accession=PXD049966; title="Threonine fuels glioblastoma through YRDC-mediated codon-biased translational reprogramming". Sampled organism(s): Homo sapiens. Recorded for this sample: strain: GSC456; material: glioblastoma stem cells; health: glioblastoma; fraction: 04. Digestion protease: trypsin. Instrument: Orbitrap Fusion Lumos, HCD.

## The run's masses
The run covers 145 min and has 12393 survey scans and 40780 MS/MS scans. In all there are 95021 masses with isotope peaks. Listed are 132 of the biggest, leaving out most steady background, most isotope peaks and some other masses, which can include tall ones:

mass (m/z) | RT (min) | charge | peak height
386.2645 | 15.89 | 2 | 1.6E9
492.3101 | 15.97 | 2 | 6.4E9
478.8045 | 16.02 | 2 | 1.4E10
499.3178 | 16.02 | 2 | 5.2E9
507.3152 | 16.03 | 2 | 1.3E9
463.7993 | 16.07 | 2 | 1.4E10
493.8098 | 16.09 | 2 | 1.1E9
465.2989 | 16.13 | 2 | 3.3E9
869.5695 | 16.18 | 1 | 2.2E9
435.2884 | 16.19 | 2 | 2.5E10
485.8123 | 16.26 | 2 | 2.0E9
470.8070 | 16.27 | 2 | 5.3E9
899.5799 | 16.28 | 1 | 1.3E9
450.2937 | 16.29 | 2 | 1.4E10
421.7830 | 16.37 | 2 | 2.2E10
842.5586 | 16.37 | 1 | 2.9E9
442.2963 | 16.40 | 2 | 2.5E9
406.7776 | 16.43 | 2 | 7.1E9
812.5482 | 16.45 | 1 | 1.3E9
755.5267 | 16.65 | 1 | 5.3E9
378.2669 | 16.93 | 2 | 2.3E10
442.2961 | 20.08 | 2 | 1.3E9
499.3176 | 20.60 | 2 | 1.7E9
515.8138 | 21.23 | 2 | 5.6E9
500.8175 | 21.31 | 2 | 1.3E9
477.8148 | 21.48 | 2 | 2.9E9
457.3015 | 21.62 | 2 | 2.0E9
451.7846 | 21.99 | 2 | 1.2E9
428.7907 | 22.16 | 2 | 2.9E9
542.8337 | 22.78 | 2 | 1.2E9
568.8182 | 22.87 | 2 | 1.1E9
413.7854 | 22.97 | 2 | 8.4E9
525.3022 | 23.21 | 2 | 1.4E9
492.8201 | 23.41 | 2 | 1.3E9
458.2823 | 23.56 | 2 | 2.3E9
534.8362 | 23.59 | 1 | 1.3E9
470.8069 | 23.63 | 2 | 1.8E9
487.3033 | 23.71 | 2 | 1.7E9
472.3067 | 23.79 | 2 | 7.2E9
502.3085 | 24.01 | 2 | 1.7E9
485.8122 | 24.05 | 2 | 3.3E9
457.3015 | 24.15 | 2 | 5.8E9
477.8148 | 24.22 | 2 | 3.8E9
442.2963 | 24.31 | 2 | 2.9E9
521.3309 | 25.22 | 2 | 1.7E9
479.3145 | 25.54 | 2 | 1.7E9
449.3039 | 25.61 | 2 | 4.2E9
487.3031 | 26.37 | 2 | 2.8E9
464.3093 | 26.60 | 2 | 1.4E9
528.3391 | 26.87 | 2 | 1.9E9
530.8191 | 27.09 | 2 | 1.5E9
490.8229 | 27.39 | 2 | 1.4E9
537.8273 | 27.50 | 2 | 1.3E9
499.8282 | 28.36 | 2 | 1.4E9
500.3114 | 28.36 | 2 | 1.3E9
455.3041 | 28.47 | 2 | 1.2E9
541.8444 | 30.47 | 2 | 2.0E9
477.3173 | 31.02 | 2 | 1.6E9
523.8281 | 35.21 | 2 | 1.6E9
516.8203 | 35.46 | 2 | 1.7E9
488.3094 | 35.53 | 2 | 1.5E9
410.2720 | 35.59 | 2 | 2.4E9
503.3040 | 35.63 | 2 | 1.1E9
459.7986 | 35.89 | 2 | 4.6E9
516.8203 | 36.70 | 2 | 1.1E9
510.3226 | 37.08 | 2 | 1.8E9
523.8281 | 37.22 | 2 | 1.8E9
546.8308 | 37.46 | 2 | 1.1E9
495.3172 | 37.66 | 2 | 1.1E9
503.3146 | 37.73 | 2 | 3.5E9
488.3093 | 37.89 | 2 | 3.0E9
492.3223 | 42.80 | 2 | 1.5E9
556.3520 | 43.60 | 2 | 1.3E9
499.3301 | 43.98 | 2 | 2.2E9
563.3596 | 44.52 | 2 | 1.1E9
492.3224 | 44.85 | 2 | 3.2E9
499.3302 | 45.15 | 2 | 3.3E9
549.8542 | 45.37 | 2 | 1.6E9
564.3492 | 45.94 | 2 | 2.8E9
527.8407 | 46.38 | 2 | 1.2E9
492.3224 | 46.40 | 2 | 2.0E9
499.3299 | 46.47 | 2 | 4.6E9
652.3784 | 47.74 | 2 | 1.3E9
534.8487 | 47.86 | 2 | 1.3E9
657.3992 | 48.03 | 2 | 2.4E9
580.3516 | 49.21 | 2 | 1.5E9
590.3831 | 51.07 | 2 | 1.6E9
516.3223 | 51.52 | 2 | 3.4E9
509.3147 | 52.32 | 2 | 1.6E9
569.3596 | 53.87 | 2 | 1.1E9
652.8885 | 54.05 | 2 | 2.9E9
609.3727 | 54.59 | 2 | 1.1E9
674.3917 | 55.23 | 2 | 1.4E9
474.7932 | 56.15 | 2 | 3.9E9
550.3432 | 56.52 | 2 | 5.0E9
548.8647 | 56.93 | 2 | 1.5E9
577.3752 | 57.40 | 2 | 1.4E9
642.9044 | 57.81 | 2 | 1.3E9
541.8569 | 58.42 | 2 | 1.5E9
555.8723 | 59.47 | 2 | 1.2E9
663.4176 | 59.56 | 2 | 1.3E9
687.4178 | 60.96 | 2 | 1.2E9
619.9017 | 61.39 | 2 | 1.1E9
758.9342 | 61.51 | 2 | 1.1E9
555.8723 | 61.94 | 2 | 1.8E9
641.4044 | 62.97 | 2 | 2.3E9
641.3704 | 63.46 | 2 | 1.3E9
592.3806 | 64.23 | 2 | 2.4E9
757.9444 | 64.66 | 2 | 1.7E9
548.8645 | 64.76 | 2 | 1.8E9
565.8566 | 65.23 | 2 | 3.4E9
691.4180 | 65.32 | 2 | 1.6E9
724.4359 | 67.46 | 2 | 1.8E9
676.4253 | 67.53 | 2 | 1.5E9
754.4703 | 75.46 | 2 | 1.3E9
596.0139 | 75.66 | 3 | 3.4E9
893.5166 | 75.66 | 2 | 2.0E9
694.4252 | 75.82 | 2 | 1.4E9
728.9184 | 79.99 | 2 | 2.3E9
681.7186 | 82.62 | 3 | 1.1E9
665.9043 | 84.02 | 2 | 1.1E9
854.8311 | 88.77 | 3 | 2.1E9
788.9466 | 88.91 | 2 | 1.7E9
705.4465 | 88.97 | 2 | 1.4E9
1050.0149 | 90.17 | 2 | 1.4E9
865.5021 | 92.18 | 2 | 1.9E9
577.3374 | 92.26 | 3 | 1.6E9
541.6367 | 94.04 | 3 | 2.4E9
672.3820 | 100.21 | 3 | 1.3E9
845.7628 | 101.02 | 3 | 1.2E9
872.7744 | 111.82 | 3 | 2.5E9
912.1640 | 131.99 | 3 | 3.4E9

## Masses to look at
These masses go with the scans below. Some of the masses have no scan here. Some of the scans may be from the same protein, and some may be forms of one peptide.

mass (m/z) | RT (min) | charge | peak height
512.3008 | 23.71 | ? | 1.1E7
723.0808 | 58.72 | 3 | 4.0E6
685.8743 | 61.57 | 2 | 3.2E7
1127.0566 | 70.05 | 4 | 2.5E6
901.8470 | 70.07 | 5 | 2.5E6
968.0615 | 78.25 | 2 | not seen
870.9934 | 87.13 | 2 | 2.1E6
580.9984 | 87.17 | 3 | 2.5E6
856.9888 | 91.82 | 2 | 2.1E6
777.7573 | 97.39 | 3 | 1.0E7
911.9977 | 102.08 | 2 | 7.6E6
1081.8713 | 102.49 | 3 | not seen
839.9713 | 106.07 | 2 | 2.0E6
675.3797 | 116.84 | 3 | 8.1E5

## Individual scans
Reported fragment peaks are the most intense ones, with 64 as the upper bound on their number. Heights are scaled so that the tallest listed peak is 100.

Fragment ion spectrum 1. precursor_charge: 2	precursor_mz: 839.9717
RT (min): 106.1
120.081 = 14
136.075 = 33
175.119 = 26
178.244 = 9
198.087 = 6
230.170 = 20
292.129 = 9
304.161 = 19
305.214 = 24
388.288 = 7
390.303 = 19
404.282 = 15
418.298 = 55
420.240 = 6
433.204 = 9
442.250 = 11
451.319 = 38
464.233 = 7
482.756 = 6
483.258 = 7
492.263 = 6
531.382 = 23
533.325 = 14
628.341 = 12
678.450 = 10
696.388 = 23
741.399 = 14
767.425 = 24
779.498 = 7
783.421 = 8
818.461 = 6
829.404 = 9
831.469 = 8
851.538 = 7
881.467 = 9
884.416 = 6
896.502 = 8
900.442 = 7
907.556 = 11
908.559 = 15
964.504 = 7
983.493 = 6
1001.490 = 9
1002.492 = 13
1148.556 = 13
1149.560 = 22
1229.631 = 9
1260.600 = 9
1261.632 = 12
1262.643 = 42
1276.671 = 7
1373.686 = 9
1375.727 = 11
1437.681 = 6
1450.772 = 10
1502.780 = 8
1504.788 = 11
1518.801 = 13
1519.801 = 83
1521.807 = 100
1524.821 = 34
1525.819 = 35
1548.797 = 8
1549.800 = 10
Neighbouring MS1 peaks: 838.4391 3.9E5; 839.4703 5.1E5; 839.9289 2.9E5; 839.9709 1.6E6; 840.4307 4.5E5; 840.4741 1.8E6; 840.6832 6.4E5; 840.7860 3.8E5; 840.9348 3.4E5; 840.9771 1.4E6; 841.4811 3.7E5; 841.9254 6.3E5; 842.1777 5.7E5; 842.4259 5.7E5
Matched peaks: 175.119 is y1+, 304.161 is y2+, 433.204 is y3+, 829.404 is y7+, 900.442 is y8+, 1001.490 is y9+, 1148.556 is y10+, 1261.632 is y11+, 418.298 is b1+, 531.382 is b2+, 678.450 is b3+, 779.498 is b4+, 907.556 is b6+, 390.303 is a1+, 120.081 is immonium F, 305.214 is tag ion
Putative peptide: [TMTpro]-LLFTAGPLEEER, 0.99
Protein: Biliverdin reductase A (BLVRA, P53004)

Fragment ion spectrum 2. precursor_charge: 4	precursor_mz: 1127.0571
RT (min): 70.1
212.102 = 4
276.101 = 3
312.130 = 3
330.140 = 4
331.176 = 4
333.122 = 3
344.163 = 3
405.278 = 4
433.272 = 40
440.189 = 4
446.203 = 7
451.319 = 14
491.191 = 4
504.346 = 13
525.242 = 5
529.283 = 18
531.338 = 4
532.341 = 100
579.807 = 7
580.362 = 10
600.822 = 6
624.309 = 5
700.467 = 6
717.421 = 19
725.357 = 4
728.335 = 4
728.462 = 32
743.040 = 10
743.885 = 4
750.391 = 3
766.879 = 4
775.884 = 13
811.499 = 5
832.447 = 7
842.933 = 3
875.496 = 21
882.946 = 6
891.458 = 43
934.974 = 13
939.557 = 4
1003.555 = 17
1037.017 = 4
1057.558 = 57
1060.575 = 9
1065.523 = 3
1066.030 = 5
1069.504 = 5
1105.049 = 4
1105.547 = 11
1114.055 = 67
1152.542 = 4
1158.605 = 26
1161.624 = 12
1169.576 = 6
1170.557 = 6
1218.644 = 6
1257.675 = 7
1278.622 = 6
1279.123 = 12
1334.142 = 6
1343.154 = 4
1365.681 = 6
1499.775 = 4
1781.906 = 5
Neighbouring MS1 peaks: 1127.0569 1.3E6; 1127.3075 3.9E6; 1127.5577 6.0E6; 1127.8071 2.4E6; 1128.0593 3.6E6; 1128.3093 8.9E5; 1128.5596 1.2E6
Matched peaks: 451.319 is y1+, 580.362 is y2+, 717.421 is y3+, 832.447 is y4+, 1057.558 is y6+, 529.283 is y6++, 1158.605 is y7+, 579.807 is y7++, 1257.675 is y8+, 1499.775 is y10+, 750.391 is y10++, 842.933 is y12++, 1781.906 is y13+, 891.458 is y13++, 934.974 is y14++, 1037.017 is y16++, 1065.523 is y17++, 1114.055 is y18++, 743.040 is y18+++, 1278.622 is y22++, 433.272 is b1+, 532.341 is b2+, 728.462 is b4+, 875.496 is b5+, 1003.555 is b6+, 1060.575 is b7+, 1161.624 is b8+, 1218.644 is b9+, 1365.681 is b10+, 882.946 is y13-NH3++, 1105.049 is y18-H2O++, 1105.547 is y18-NH3++, 1169.576 is y19-NH3++, 1334.142 is y23-NH3++, 811.499 is b5-CH4SO+, 939.557 is b6-CH4SO+, 405.278 is a1+, 504.346 is a2+, 700.467 is a4+, 212.102 is internal-PGG, 276.101 is internal-M[Oxidation]Q, 330.140 is internal-QGGS, 333.122 is internal-M[Oxidation]QG, 344.163 is internal-PVM[Oxidation], 446.203 is internal-PGGFS, 525.242 is internal-PGQNQ, 624.309 is internal-PGQNQV, 1066.030 is y17++ isotope, 1279.123 is y22++ isotope
Putative peptide: [TMTpro]-QVPVM[Oxidation]QGTGM[Oxidation]QGASIQGGSQPGGFSPGQNQVTPQDHEK[TMTpro], 0.99
Protein: Cleavage stimulation factor subunit 2 (CSTF2, P33240)

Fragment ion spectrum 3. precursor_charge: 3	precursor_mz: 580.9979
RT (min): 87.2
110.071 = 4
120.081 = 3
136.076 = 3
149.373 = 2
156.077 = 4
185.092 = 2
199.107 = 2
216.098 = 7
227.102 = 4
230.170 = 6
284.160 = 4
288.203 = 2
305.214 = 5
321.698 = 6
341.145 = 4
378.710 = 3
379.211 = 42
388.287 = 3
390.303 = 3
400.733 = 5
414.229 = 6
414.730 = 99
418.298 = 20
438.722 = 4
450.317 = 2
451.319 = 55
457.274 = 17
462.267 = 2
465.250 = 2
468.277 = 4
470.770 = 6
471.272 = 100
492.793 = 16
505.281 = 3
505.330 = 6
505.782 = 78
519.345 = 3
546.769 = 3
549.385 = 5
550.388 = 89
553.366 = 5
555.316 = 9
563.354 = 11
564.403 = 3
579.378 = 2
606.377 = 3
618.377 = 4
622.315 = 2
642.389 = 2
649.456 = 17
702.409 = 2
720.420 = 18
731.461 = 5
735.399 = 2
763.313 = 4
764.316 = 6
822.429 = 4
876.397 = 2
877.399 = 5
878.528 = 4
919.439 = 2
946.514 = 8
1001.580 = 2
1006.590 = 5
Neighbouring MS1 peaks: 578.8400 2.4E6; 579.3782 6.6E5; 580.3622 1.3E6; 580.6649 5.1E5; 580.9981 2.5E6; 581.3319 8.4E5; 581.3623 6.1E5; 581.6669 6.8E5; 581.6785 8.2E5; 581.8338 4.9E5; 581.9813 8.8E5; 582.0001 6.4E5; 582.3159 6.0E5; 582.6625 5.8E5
Matched peaks: 451.319 is y1+, 550.388 is y2+, 649.456 is y3+, 400.733 is y4++, 457.274 is y5++, 492.793 is y6++, 505.330 is b2+, 642.389 is b3+, 321.698 is b3++, 379.211 is b4++, 414.730 is b5++, 471.272 is b6++, 546.769 is b7++, 462.267 is b6-H2O++, 110.071 is immonium H, 305.214 is tag ion
Putative peptide: [TMTpro]-SLHDALC[Trioxidation]VVK[TMTpro], 0.85
Protein: T-complex protein 1 subunit alpha (TCP1, P17987)

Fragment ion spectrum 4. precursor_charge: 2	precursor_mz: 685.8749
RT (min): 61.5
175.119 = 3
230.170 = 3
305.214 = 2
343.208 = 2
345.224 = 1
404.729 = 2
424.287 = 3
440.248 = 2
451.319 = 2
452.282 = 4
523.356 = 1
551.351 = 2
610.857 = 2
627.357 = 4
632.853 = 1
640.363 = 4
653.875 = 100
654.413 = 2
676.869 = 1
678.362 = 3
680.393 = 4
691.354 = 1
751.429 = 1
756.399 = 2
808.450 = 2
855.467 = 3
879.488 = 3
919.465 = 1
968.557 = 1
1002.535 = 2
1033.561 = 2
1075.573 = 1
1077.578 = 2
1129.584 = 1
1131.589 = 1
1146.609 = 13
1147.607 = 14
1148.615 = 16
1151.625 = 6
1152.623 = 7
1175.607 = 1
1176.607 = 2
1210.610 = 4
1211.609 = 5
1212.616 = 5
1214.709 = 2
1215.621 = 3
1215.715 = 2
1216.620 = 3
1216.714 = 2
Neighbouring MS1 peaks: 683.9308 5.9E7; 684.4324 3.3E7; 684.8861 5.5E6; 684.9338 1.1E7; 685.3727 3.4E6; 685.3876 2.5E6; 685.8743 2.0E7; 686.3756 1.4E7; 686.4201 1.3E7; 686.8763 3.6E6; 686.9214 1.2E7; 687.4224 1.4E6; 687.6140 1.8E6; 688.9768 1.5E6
Matched peaks: 175.119 is y1+, 345.224 is y3+, 691.354 is y7+, 919.465 is y9+, 452.282 is b1+, 551.351 is b2+, 680.393 is b3+, 751.429 is b4+, 808.450 is b5+, 879.488 is b6+, 627.357 is y7-CH4SO+, 756.399 is y8-CH4SO+, 855.467 is y9-CH4SO+, 1033.561 is b8-CH4SO+, 424.287 is a1+, 523.356 is a2+, 653.875 is p-CH4SO++, 676.869 is p-H2O++, 305.214 is tag ion
Putative peptide: [TMTpro]-FVEAGAM[Oxidation]AVR, 0.90
Protein: T-complex protein 1 subunit alpha (TCP1, P17987)

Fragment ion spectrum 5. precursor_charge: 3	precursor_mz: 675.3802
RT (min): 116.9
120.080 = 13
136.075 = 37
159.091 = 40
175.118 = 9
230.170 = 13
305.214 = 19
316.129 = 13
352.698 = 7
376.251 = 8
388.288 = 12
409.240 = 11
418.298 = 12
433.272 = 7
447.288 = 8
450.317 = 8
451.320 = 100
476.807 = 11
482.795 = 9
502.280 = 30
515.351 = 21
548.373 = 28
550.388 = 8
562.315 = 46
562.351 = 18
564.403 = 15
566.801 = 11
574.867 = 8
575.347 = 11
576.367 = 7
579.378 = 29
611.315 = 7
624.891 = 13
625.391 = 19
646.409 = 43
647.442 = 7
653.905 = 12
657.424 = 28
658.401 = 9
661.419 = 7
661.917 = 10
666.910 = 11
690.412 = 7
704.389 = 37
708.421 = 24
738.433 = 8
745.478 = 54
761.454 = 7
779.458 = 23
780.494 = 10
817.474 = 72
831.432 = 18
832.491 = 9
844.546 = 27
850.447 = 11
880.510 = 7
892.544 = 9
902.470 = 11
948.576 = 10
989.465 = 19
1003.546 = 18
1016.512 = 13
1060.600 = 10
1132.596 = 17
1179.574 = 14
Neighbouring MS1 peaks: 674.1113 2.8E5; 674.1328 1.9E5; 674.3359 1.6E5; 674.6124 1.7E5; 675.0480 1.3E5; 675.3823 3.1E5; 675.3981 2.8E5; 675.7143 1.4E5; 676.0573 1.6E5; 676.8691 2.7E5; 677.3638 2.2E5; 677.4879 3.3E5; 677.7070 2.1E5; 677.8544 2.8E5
Matched peaks: 451.320 is y1+, 579.378 is y2+, 708.421 is y3+, 779.458 is y4+, 892.544 is y5+, 376.251 is b1+, 447.288 is b2+, 575.347 is b3+, 704.389 is b4+, 817.474 is b5+, 1003.546 is b6+, 1132.596 is b7+, 562.351 is y2-NH3+, 690.412 is y3-H2O+, 761.454 is y4-H2O+, 159.091 is immonium W, 305.214 is tag ion
Putative peptide: [TMTpro]-AAQELWELAEQK[TMTpro], 0.99
Protein: Biliverdin reductase A (BLVRA, P53004)

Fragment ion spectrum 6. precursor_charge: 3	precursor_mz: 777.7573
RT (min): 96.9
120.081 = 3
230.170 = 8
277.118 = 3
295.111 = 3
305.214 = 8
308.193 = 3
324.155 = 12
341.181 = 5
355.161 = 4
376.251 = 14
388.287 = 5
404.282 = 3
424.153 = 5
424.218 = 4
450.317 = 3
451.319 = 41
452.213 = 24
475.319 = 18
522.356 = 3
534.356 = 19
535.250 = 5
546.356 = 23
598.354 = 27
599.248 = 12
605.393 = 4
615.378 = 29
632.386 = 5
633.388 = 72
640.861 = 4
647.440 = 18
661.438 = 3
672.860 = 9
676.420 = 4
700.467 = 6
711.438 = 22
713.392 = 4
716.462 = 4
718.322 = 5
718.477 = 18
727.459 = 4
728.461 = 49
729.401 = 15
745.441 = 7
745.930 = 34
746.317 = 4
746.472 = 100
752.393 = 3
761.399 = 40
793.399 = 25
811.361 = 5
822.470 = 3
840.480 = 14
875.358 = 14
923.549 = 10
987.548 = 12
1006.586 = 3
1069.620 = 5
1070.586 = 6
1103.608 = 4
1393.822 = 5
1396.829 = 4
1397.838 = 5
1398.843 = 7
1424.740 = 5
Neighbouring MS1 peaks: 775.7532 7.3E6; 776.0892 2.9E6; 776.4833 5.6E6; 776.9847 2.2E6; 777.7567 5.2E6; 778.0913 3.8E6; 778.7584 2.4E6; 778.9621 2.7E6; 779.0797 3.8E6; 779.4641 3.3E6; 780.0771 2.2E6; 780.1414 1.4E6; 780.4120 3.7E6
Matched peaks: 451.319 is y1+, 598.354 is y2+, 711.438 is y3+, 840.480 is y4+, 987.548 is y5+, 793.399 is y10++, 376.251 is b1+, 475.319 is b2+, 546.356 is b3+, 633.388 is b4+, 746.472 is b5+, 1069.620 is b8+, 534.356 is y2-CH4SO+, 647.440 is y3-CH4SO+, 822.470 is y4-H2O+, 923.549 is y5-CH4SO+, 1070.586 is y6-CH4SO+, 1424.740 is y9-CH4SO+, 761.399 is y10-CH4SO++, 615.378 is b4-H2O+, 728.461 is b5-H2O+, 605.393 is a4+, 718.477 is a5+, 277.118 is internal-FE, 295.111 is internal-M[Oxidation]F, 324.155 is internal-PPE, 355.161 is internal-PEQ, 424.153 is internal-M[Oxidation]FE, 452.213 is internal-PPEQ, 599.248 is internal-PPEQM[Oxidation], 746.317 is internal-PPEQM[Oxidation]F, 120.081 is immonium F, 305.214 is tag ion
Putative peptide: [TMTpro]-AVASLPPEQM[Oxidation]FELM[Oxidation]K[TMTpro], 0.99
Protein: Cleavage stimulation factor subunit 2 (CSTF2, P33240) (or a close relative)

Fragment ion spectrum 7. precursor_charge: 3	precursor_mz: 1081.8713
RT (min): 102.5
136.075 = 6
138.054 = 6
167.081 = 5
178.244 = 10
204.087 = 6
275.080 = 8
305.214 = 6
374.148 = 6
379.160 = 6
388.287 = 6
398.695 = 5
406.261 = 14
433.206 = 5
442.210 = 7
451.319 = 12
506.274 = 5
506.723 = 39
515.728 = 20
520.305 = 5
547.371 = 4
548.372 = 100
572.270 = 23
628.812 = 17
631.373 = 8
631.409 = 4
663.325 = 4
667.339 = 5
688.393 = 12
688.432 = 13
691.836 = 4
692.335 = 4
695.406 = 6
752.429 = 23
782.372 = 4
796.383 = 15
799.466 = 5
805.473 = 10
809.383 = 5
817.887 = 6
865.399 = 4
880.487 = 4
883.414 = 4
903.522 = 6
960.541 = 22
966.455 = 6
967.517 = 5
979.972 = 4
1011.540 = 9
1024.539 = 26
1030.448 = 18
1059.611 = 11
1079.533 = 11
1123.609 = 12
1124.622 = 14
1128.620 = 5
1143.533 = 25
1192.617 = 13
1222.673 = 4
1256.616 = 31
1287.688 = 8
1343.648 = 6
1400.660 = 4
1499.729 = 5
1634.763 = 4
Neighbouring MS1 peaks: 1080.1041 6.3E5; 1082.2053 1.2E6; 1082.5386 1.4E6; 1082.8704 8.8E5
Matched peaks: 451.319 is y1+, 548.372 is y2+, 695.406 is y3+, 752.429 is y4+, 880.487 is y5+, 967.517 is y6+, 1024.539 is y7+, 1123.609 is y8+, 1222.673 is y9+, 520.305 is b2+, 1030.448 is b6+, 1143.533 is b7+, 1256.616 is b8+, 1343.648 is b9+, 1400.660 is b10+, 1634.763 is b12+, 631.409 is y3-CH4SO+, 688.432 is y4-CH4SO+, 903.522 is y6-CH4SO+, 960.541 is y7-CH4SO+, 1059.611 is y8-CH4SO+, 275.080 is internal-NC[Carbamidomethyl], 374.148 is internal-NC[Carbamidomethyl]V, 379.160 is internal-SGYA, 136.075 is immonium Y, 305.214 is tag ion, 1124.622 is y8+ isotope
Putative peptide: [TMTpro]-SQMESM[Dioxidation]LISGYALNC[Carbamidomethyl]VVGSQGM[Oxidation]PK[TMTpro], 0.50; else [TMTpro]-SQM[Dioxidation]ESMLISGYALNC[Carbamidomethyl]VVGSQGM[Oxidation]PK[TMTpro], 0.40
Protein: T-complex protein 1 subunit alpha (TCP1, P17987)

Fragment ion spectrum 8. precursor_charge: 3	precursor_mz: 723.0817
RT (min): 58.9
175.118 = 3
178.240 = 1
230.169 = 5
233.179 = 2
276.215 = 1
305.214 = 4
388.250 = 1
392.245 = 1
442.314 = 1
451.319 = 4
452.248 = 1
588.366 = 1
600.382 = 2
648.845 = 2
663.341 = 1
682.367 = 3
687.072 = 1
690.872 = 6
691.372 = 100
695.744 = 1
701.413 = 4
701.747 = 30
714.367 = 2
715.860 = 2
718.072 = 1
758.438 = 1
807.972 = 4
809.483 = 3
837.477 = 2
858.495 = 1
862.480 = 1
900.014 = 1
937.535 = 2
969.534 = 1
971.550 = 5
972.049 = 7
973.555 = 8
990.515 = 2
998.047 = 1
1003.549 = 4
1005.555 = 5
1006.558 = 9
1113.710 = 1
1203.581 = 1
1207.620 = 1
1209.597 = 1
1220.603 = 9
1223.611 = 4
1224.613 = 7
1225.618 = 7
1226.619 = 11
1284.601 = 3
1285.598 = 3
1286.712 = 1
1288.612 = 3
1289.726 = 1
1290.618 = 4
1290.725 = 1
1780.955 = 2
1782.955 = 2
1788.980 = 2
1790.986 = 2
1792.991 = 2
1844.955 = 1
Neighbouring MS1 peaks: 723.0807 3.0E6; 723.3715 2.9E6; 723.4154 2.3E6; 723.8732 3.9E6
Matched peaks: 451.319 is y1+, 442.314 is y2++, 1113.710 is y4+, 758.438 is y7++, 807.972 is y8++, 858.495 is y9++, 452.248 is b1+, 1284.601 is b8+, 588.366 is b3-CH4SO+, 701.747 is p-CH4SO+++, 305.214 is tag ion, 1285.598 is b8+ isotope
Putative peptide: [TMTpro]-M[Oxidation]TVC[Carbamidomethyl]LETEK[TMTpro]K[TMTpro], 0.90
Protein: Biliverdin reductase A (BLVRA, P53004)

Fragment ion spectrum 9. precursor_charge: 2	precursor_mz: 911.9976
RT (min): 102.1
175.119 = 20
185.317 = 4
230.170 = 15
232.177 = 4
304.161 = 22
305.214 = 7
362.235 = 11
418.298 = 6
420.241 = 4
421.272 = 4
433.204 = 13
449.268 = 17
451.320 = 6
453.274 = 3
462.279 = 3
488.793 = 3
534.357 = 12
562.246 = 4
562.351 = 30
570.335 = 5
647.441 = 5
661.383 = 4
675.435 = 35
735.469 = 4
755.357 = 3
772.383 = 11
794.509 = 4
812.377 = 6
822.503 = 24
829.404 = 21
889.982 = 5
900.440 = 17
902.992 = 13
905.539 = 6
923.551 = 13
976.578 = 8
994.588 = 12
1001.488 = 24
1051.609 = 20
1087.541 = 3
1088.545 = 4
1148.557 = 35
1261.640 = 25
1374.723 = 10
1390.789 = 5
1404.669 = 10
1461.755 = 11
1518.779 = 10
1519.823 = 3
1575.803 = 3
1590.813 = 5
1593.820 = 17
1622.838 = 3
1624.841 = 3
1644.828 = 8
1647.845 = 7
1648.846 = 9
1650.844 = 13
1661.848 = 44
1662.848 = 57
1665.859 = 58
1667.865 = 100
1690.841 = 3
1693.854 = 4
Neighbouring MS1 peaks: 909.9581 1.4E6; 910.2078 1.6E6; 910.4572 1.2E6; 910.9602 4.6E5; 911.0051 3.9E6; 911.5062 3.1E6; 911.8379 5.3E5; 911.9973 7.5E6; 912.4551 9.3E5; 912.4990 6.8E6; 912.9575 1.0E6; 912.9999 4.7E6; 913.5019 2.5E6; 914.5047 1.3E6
Relative to scan 1, this peptide measures about 144.05 Da heavier. Shared peaks include that scan's y1+, y2+, y3+, y7+, y8+, y9+, y10+ and y11+. Shifted by that mass: that scan's b1+ to 562.351 (b3+ here), b2+ to 675.435 (b4+ here), b3+ to 822.503 (b5+ here), b4+ to 923.551 (b6+ here), b6+ to 1051.609 (b8+ here).
Matched peaks: 175.119 is y1+, 304.161 is y2+, 433.204 is y3+, 562.246 is y4+, 772.383 is y6+, 829.404 is y7+, 900.440 is y8+, 1001.488 is y9+, 1148.557 is y10+, 1261.640 is y11+, 1374.723 is y12+, 1461.755 is y13+, 362.235 is b1+, 449.268 is b2+, 562.351 is b3+, 675.435 is b4+, 822.503 is b5+, 923.551 is b6+, 994.588 is b7+, 1051.609 is b8+, 1390.789 is b11+, 1519.823 is b12+, 755.357 is y6-NH3+, 812.377 is y7-NH3+, 905.539 is b6-H2O+, 976.578 is b7-H2O+, 421.272 is a2+, 534.357 is a3+, 647.441 is a4+, 794.509 is a5+, 902.992 is p-H2O++, 305.214 is tag ion
Putative peptide: [TMTpro]-GSLLFTAGPLEEER, 0.99
Protein: Biliverdin reductase A (BLVRA, P53004)

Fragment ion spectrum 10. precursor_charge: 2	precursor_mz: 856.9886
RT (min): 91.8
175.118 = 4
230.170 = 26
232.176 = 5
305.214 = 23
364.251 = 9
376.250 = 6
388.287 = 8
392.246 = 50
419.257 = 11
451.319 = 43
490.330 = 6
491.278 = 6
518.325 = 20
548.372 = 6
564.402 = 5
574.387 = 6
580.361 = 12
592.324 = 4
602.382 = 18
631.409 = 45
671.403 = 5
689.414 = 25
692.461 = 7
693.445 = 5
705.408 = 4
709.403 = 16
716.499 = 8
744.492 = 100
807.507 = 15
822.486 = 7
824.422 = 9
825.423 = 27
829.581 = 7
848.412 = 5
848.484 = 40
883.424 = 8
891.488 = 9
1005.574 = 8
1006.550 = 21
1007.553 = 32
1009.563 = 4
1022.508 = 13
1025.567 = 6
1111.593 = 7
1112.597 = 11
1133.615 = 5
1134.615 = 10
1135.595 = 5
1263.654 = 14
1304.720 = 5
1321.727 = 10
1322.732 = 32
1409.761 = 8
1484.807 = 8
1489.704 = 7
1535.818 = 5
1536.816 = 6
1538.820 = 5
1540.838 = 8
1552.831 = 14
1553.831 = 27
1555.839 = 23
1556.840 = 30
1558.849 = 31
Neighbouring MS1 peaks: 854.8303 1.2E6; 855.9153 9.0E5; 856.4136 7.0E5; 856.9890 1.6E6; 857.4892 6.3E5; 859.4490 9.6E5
Matched peaks: 451.319 is y1+, 580.361 is y2+, 709.403 is y3+, 822.486 is y4+, 1111.593 is y6+, 1321.727 is y8+, 392.246 is b1+, 602.382 is b3+, 689.414 is b4+, 891.488 is b5+, 1133.615 is b7+, 1006.550 is y5-H2O+, 671.403 is b4-H2O+, 364.251 is a1+, 574.387 is a3+, 305.214 is tag ion
Putative peptide: [TMTpro]-SPLSW[Oxidation]IEEK[TMTpro], 0.75
Protein: Biliverdin reductase A (BLVRA, P53004), if the peptide is right

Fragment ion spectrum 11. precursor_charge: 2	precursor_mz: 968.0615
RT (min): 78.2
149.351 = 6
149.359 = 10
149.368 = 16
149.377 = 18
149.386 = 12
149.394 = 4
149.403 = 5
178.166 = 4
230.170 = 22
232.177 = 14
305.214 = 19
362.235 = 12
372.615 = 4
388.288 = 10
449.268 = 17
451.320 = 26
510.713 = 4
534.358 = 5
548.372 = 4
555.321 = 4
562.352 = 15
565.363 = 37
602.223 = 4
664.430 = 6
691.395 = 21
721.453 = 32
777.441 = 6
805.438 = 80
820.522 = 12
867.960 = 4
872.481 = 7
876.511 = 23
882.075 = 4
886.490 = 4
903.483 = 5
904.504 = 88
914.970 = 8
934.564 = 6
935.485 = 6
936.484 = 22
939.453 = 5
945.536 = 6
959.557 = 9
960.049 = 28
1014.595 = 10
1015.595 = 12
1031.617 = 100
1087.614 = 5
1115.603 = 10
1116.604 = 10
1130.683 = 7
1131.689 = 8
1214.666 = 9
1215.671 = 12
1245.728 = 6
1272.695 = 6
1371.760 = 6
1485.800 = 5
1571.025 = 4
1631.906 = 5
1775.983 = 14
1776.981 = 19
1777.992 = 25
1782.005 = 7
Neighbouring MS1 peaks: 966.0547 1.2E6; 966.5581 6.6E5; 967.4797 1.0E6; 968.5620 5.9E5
Matched peaks: 451.320 is y1+, 565.363 is y2+, 664.430 is y3+, 721.453 is y4+, 820.522 is y5+, 934.564 is y6+, 1031.617 is y7+, 1130.683 is y8+, 362.235 is b1+, 449.268 is b2+, 562.352 is b3+, 691.395 is b4+, 805.438 is b5+, 904.504 is b6+, 1115.603 is b8+, 1214.666 is b9+, 1014.595 is y7-NH3+, 886.490 is b6-H2O+, 534.358 is a3+, 777.441 is a5+, 876.511 is a6+, 1087.614 is a8+, 959.557 is p-NH3++, 305.214 is tag ion, 1015.595 is y7-NH3+ isotope, 1116.604 is b8+ isotope, 1131.689 is y8+ isotope, 1215.671 is b9+ isotope
Putative peptide: [TMTpro]-GSLENVPNVGVNK[TMTpro], 0.99
Protein: Biliverdin reductase A (BLVRA, P53004)

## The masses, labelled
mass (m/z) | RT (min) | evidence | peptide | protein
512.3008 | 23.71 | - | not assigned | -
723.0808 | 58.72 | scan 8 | [TMTpro]-M[Oxidation]TVC[Carbamidomethyl]LETEK[TMTpro]K[TMTpro] | BLVRA
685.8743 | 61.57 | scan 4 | [TMTpro]-FVEAGAM[Oxidation]AVR | TCP1
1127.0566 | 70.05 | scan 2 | [TMTpro]-QVPVM[Oxidation]QGTGM[Oxidation]QGASIQGGSQPGGFSPGQNQVTPQDHEK[TMTpro] | CSTF2
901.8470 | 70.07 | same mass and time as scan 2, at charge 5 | [TMTpro]-QVPVM[Oxidation]QGTGM[Oxidation]QGASIQGGSQPGGFSPGQNQVTPQDHEK[TMTpro] | CSTF2
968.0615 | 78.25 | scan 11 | [TMTpro]-GSLENVPNVGVNK[TMTpro] | BLVRA
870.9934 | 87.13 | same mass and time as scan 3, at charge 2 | [TMTpro]-SLHDALC[Trioxidation]VVK[TMTpro] | TCP1
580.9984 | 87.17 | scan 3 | [TMTpro]-SLHDALC[Trioxidation]VVK[TMTpro] | TCP1
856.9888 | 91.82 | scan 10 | [TMTpro]-SPLSW[Oxidation]IEEK[TMTpro] (uncertain) | BLVRA, if the peptide is right
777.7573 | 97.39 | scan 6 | [TMTpro]-AVASLPPEQM[Oxidation]FELM[Oxidation]K[TMTpro] | CSTF2 (or a close relative)
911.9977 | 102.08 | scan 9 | [TMTpro]-GSLLFTAGPLEEER | BLVRA
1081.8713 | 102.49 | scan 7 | [TMTpro]-SQMESM[Dioxidation]LISGYALNC[Carbamidomethyl]VVGSQGM[Oxidation]PK[TMTpro] (site uncertain) | TCP1
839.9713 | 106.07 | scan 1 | [TMTpro]-LLFTAGPLEEER | BLVRA
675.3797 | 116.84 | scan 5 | [TMTpro]-AAQELWELAEQK[TMTpro] | BLVRA

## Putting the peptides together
- Scans 1, 5, 8, 9 and 11: 5 peptides of Biliverdin reductase A (BLVRA, P53004). These scans cover residues 106-117, 148-161, 201-210 and 236-248 of its 296 residues. Scan 10 may belong here too.
- Scans 2 and 6: 2 peptides of Cleavage stimulation factor subunit 2 (CSTF2, P33240). These scans cover residues 131-145 and 500-537 of its 577 residues. 1 of the peptides could also come from a close relative.
- Scans 3, 4 and 7: 3 peptides of T-complex protein 1 subunit alpha (TCP1, P17987). These scans cover residues 204-227, 300-309 and 391-400 of its 556 residues.